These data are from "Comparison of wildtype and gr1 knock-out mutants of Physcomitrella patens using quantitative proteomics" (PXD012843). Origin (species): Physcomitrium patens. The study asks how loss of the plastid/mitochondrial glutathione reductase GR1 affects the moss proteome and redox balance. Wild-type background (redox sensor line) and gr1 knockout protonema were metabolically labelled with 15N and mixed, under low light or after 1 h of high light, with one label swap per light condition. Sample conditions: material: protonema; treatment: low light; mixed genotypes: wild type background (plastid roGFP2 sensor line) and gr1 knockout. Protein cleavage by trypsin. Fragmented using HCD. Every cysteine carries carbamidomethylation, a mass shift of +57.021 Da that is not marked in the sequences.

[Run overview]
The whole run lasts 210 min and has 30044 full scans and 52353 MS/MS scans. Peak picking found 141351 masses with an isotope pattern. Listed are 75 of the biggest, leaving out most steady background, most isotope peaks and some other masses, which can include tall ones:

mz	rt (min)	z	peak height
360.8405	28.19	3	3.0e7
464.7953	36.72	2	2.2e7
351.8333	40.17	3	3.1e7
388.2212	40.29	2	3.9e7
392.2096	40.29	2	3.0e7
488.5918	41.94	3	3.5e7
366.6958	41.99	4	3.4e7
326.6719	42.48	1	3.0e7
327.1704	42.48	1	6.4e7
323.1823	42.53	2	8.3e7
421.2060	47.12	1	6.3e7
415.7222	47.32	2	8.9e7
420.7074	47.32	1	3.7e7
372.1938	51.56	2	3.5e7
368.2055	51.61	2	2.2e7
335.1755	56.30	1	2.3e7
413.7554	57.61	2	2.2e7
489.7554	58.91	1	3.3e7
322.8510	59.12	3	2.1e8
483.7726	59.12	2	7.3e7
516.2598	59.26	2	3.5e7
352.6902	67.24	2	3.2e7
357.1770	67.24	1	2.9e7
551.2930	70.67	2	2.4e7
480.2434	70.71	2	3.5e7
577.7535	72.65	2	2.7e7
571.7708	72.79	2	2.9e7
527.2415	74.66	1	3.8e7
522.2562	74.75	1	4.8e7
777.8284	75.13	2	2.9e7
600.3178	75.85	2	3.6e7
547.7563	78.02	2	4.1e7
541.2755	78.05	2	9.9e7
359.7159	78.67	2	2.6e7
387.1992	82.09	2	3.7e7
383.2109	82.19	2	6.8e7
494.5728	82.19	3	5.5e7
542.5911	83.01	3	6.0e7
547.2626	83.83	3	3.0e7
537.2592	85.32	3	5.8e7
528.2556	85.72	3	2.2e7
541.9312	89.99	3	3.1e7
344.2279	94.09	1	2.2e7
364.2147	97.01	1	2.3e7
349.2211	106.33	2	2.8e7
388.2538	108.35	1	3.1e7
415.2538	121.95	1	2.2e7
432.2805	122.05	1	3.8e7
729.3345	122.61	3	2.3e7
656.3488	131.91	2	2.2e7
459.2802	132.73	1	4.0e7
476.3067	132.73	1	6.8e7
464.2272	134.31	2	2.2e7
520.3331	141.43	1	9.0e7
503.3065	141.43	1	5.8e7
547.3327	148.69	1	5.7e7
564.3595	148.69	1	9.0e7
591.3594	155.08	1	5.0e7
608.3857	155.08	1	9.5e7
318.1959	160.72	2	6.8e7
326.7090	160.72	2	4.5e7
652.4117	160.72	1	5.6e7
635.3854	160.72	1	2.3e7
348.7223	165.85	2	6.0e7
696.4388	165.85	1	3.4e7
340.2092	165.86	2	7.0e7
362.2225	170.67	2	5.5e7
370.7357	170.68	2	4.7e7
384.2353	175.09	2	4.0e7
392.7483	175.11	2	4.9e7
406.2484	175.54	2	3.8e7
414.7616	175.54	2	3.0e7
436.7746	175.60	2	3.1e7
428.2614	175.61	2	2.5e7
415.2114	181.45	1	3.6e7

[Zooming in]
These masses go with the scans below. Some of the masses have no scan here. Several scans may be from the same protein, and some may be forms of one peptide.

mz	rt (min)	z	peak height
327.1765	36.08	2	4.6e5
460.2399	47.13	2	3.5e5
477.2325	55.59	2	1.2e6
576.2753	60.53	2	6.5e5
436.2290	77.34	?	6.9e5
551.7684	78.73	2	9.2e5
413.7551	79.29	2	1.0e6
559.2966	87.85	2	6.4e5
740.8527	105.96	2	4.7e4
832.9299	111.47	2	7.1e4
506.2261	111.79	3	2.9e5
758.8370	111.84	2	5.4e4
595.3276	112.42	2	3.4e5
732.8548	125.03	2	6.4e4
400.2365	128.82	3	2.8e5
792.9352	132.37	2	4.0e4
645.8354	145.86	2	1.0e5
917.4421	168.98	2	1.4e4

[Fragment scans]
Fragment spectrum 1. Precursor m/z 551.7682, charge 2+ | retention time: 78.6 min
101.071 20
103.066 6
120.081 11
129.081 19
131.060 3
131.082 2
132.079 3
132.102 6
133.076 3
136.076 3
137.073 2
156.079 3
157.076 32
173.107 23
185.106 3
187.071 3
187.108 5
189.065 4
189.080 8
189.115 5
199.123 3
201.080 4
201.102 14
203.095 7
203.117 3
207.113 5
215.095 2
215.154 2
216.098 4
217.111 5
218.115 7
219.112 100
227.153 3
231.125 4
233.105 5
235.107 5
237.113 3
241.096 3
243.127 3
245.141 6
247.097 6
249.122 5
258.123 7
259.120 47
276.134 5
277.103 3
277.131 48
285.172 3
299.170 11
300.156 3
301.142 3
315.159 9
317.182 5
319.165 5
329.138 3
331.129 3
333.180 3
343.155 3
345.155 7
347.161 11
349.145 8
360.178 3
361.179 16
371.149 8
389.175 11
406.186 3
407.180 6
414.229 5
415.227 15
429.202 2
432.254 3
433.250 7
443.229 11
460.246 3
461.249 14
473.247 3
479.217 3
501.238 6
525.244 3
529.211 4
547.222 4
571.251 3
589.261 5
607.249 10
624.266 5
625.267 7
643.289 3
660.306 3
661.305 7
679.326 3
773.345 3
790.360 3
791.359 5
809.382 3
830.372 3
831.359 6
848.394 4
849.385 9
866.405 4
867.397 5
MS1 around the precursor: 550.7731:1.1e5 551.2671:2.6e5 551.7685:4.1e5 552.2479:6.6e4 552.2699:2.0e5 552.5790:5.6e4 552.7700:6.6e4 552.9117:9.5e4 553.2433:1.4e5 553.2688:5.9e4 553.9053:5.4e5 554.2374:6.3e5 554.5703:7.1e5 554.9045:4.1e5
Ions assigned: no ion series assigned
Rank 1: no confident match

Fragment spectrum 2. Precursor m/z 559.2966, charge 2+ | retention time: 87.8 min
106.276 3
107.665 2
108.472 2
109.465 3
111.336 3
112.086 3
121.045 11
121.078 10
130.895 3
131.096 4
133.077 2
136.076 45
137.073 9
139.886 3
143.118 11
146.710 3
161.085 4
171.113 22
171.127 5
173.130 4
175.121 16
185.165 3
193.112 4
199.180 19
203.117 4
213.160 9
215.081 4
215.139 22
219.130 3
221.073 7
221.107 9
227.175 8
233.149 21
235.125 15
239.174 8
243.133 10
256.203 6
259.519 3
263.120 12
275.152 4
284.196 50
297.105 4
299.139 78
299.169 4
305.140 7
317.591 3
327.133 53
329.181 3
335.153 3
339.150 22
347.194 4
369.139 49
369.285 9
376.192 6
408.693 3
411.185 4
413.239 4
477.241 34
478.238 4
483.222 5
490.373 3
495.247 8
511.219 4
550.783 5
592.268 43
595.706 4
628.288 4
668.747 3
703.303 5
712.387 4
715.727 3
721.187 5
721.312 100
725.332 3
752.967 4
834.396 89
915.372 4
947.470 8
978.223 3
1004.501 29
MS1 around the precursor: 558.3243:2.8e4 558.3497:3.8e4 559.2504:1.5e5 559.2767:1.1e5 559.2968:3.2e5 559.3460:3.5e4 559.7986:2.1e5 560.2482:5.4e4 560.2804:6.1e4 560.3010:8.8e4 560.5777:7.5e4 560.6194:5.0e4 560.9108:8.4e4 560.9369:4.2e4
Ions assigned:
112.086: Imm-R-NH3
143.118: a2
171.113: b2
175.121: y1
199.180: II-CO internal
215.139: IE-CO internal
227.175: II internal
243.133: IE internal
256.203: a3
284.196: b3
376.192: y3
408.693: y7-H2O^2+
413.239: GIIE internal
477.241: y4
550.783: prec-NH3^2+
592.268: y5
703.303: y6-H2O
721.312: y6
834.396: y7
947.470: y8
1004.501: y9
Rank 1: LGIIEDTSNR 0.99

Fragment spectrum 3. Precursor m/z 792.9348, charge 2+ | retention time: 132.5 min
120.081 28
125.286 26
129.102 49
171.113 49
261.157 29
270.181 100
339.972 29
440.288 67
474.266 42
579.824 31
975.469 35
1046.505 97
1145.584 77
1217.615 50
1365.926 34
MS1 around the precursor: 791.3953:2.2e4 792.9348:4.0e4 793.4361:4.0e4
Ions assigned:
129.102: a2
171.113: VA internal
261.157: y2
270.181: b3
440.288: b5
474.266: y5
975.469: y10
1046.505: y11
1145.584: y12
Rank 1: GVIVAVASADDIAAANK 0.90

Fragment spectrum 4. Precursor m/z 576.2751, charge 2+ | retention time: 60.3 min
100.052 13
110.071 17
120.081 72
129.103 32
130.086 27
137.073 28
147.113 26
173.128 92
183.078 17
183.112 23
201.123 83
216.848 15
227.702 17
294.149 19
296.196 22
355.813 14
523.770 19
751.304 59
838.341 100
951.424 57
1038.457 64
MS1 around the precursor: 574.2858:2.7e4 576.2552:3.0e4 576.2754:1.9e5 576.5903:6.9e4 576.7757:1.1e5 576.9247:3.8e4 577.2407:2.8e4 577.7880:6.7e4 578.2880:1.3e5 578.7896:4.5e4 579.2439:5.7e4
Ions assigned:
129.103: y1-H2O
130.086: y1-NH3
147.113: y1
173.128: a2
183.112: b2-H2O
201.123: b2
296.196: b3-H2O
751.304: y7
838.341: y8
951.424: y9
1038.457: y10
Rank 1: ISLSSEDDSAK 0.99

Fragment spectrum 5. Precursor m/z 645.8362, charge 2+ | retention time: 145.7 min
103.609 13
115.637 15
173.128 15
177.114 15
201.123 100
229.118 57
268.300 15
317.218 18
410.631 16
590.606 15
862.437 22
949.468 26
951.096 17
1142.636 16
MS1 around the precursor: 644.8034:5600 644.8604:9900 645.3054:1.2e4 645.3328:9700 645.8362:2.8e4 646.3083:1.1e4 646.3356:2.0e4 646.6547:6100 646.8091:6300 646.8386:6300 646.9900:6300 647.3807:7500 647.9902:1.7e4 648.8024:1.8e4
Ions assigned:
201.123: a2
229.118: b2
317.218: y3
862.437: y8
949.468: y9
Rank 1: DLLSGEMVEAVK 0.90

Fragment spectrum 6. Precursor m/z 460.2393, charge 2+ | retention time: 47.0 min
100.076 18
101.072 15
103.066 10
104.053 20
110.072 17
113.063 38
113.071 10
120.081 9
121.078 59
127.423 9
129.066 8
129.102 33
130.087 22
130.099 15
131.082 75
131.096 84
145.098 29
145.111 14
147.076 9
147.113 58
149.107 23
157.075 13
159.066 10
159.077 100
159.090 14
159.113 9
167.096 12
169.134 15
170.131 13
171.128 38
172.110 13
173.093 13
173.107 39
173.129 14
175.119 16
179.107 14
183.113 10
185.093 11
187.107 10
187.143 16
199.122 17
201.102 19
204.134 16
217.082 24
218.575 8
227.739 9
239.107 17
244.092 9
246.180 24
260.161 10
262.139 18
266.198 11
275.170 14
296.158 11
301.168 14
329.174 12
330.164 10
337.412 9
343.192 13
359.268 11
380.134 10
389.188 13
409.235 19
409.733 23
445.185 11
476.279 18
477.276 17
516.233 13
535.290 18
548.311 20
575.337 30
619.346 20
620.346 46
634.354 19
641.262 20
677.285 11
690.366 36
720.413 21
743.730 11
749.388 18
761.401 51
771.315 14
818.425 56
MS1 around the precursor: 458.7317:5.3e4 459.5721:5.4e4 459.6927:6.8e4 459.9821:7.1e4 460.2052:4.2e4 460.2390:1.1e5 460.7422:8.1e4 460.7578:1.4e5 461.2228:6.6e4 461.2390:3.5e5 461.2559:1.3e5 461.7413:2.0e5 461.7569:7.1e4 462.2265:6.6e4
Ions assigned:
129.102: y1-H2O
130.087: y1-NH3
131.082: a2
147.113: y1
159.077: b2
244.092: GAD internal
246.180: y2
330.164: SEL internal
359.268: y3
575.337: y5
690.366: y6
761.401: y7
818.425: y8
Rank 1: TGADSELVK 0.99

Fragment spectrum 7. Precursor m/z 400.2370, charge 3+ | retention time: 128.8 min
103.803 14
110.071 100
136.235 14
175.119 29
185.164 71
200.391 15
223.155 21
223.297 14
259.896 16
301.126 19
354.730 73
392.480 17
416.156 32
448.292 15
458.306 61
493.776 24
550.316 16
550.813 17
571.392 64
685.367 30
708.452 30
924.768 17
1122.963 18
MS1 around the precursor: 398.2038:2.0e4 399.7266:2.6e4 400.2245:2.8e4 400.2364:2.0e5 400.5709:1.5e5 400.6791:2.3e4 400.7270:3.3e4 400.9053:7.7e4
Ions assigned:
110.071: Imm-H
175.119: y1
185.164: a2
354.730: y6^2+
416.156: DYH internal
458.306: y4
493.776: y8^2+
550.316: y9^2+
550.813: y9^2+ iso1
571.392: y5
708.452: y6
Rank 1: VIDYHIGLLR 0.99

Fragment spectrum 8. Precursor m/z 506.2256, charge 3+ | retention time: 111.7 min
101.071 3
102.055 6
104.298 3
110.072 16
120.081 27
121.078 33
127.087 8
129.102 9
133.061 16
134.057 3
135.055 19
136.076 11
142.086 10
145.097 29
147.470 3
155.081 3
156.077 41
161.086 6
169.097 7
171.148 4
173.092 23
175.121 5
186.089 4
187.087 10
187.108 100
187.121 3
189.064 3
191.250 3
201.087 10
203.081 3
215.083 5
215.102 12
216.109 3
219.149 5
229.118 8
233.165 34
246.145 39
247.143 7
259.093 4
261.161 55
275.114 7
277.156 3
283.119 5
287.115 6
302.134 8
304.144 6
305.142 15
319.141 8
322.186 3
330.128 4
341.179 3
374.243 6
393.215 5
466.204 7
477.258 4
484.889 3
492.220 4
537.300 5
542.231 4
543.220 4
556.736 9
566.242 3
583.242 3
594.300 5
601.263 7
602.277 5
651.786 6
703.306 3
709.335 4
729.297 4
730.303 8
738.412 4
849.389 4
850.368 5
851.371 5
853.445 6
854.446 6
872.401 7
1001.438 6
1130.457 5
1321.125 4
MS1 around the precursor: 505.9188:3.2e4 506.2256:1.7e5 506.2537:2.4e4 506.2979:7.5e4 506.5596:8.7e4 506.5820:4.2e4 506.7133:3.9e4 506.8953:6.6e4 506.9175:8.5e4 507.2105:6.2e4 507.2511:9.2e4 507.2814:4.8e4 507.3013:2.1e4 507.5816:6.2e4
Ions assigned:
102.055: Imm-E
110.072: Imm-H
120.081: Imm-F
136.076: Imm-Y
156.077: y1
187.108: a2
215.102: b2
216.109: b2 iso1
302.134: TAE internal
319.141: y2
330.128: AEE internal
466.204: y3
492.220: y7-H2O^2+
556.736: y8-H2O^2+
594.300: y4
601.263: y9^2+
651.786: y10^2+
709.335: y5
872.401: y6
1001.438: y7
Rank 1: DVTAEEYDKFYH 0.99

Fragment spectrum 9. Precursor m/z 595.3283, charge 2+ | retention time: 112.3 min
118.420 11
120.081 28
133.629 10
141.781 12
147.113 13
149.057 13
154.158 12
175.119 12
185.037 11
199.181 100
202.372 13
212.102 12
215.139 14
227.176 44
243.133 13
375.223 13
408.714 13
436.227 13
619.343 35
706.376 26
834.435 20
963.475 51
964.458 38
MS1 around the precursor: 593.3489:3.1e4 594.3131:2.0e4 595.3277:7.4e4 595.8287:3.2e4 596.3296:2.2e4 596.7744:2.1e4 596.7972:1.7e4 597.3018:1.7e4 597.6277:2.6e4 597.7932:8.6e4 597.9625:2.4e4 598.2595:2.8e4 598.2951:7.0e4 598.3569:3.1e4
Ions assigned:
120.081: Imm-F
147.113: y1
199.181: a2
215.139: LE-CO internal
227.176: b2
243.133: LE internal
375.223: y3
408.714: y7-H2O^2+
619.343: y5
706.376: y6
834.435: y7
963.475: y8
Rank 1: LLEQSPFVEK 0.99

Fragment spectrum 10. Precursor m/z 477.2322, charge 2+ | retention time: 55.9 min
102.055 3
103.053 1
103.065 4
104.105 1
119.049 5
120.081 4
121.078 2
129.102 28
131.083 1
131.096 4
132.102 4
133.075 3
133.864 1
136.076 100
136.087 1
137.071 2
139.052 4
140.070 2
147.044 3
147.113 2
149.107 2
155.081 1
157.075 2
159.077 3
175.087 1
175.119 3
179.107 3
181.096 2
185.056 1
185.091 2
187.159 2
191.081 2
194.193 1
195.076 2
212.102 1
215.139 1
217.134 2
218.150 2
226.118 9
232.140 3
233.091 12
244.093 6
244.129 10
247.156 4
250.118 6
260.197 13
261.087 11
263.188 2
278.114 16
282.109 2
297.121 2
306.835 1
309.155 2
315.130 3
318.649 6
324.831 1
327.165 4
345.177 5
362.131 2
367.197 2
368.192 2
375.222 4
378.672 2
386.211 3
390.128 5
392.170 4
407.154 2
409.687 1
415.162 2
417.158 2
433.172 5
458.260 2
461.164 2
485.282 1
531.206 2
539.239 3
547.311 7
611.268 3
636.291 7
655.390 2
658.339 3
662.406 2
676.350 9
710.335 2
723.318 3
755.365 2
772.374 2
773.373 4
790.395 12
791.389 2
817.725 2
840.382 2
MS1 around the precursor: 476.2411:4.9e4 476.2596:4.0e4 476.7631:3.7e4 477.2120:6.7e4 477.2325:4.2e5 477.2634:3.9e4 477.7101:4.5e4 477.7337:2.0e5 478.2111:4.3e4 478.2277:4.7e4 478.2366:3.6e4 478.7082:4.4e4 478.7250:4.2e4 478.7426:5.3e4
Ions assigned:
102.055: Imm-E
132.102: y1
136.076: Imm-Y
244.093: NE internal
244.129: DK internal
250.118: a2
260.197: y2
261.087: b2-NH3
278.114: b2
297.121: NEA-H2O internal
315.130: NEA internal
327.165: TDK-H2O internal
345.177: TDK internal
375.222: y3
390.128: b3-NH3
407.154: b3
417.158: EATD internal
458.260: y4-H2O
461.164: b4-NH3
547.311: y5
658.339: y6-H2O
676.350: y6
772.374: y7-H2O
773.373: y7-NH3
790.395: y7
Rank 1: YNEATDKL 0.99

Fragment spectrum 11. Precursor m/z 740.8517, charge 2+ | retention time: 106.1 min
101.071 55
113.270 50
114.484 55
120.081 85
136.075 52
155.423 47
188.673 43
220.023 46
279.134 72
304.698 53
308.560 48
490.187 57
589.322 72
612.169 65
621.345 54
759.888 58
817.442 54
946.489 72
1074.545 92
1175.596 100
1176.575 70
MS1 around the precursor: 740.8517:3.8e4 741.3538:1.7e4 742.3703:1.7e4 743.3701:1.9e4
Ions assigned:
101.071: Imm-Q
589.322: y5
817.442: y7
946.489: y8
1074.545: y9
1175.596: y10
Rank 1: ASM[Oxidation]TQEDLAELTR 0.90

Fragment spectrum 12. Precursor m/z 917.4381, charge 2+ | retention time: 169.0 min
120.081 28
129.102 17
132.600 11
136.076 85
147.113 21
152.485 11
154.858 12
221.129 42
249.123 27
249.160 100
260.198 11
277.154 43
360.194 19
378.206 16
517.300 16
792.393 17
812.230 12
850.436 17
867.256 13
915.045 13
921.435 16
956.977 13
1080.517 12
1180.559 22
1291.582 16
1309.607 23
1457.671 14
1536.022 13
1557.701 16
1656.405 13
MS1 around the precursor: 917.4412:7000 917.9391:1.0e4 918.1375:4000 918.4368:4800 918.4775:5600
Ions assigned:
120.081: Imm-F
129.102: y1-H2O
136.076: Imm-Y
147.113: y1
221.129: TF-CO internal
249.123: TF internal
249.160: a2
260.198: y2
277.154: b2
360.194: b3-H2O
378.206: b3
517.300: y4
850.436: y6
1180.559: y9
1291.582: y10-H2O
1309.607: y10
1557.701: y12
Rank 1: LYTFETNDFWEQIK 0.99

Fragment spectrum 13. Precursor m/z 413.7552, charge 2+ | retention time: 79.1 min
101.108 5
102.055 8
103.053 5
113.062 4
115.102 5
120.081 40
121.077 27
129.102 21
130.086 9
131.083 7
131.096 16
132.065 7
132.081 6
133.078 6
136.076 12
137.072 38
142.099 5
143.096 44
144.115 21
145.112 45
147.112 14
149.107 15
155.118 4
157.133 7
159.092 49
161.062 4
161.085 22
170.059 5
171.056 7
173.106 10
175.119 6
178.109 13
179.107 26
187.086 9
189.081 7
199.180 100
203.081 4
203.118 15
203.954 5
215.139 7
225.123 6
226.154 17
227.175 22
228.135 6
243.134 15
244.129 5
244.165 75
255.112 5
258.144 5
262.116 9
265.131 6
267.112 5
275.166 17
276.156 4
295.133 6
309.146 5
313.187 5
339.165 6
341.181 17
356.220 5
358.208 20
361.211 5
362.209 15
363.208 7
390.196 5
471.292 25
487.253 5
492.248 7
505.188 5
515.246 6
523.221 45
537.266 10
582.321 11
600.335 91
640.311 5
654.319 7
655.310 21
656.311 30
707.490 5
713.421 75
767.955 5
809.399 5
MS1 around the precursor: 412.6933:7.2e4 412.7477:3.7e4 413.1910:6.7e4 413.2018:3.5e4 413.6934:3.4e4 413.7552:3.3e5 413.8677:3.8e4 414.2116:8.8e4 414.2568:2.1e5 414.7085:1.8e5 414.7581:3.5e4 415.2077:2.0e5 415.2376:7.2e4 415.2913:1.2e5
Ions assigned:
101.108: Imm-K
102.055: Imm-E
129.102: y1-H2O
130.086: y1-NH3
147.112: y1
199.180: a2
226.154: y2-H2O
227.175: b2
244.165: y2
341.181: y3-NH3
356.220: b3
358.208: y3
471.292: y4
582.321: y5-H2O
600.335: y5
713.421: y6
Rank 1: ILEINPK 0.99

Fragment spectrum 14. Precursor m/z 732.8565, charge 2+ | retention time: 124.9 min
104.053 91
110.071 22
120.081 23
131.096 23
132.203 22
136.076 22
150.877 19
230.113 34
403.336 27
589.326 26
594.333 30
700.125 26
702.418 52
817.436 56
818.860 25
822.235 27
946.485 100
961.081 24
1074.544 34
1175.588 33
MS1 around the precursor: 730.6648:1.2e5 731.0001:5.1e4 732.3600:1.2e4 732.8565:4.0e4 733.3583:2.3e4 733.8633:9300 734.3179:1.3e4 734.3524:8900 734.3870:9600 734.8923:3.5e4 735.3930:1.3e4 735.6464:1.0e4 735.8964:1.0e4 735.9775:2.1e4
Compared with scan 11, the neutral mass is about 15.99 Da lighter. Recurring here: scan 11's y5, y7, y8, y9 and y10.
Ions assigned:
104.053: Imm-M
230.113: TQ internal
589.326: y5
702.418: y6
817.436: y7
946.485: y8
1074.544: y9
1175.588: y10
Rank 1: ASMTQEDLAELTR 0.99

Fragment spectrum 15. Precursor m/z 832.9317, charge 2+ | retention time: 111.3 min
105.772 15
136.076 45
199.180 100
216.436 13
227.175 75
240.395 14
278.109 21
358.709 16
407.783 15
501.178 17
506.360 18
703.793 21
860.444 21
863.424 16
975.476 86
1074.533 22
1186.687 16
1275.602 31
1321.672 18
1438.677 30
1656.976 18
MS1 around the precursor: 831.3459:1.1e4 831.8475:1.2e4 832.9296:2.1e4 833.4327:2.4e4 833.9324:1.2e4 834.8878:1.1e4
Ions assigned:
136.076: Imm-Y
199.180: a2
227.175: b2
860.444: y9
975.476: y10
1074.533: y11
1275.602: y14
1438.677: y15
Rank 1: IIYGGSVN[Deamidated]GANSAELAK 0.90

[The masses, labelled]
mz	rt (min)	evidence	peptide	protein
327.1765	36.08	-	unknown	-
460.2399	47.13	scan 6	TGADSELVK	Peptidase M16C associated domain-containing protein (A0A2K1KI97)
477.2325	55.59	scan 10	YNEATDKL	atpF
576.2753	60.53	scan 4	ISLSSEDDSAK	Endoplasmin homolog (A9SVT7)
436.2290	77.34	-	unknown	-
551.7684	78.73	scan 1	unknown	-
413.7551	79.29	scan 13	ILEINPK	Endoplasmin homolog (A9SVT7)
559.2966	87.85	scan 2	LGIIEDTSNR	Endoplasmin homolog (A9SVT7)
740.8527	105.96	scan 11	ASM[Oxidation]TQEDLAELTR	Peptidase M16C associated domain-containing protein (A0A2K1KI97)
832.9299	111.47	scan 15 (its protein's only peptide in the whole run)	IIYGGSVN[Deamidated]GANSAELAK	Triosephosphate isomerase (A0A2K1JU17) (rests on one peptide)
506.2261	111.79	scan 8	DVTAEEYDKFYH	Endoplasmin homolog (A9SVT7)
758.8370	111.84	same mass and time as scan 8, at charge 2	DVTAEEYDKFYH	Endoplasmin homolog (A9SVT7)
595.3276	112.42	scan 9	LLEQSPFVEK	Endoplasmin homolog (A9SVT7)
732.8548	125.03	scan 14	ASMTQEDLAELTR	Peptidase M16C associated domain-containing protein (A0A2K1KI97)
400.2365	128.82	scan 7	VIDYHIGLLR	atpF
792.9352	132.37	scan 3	GVIVAVASADDIAAANK	Peptidase M16C associated domain-containing protein (A0A2K1KI97)
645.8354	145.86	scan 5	DLLSGEMVEAVK	Endoplasmin homolog (A9SVT7)
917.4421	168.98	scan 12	LYTFETNDFWEQIK	Nucleotidyl transferase domain-containing protein (A9RGJ6)

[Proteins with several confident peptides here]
- Scans 2, 4, 5, 8, 9 and 13: 6 peptides of Endoplasmin homolog (LOC112291538, A9SVT7). These scans cover residues 357-368, 528-537, 582-591, 657-668, 714-720 and 731-741 of its 849 residues.
- Scans 3, 6, 11 and 14: 3 peptides of Peptidase M16C associated domain-containing protein (LOC112282483, A0A2K1KI97). These scans cover residues 97-105, 591-603 and 1053-1069 of its 1081 residues.
- Scans 7 and 10: 2 peptides of ATP synthase subunit b, chloroplastic (atpF, Q6YXK2). These scans cover residues 71-78 and 168-177 of its 184 residues.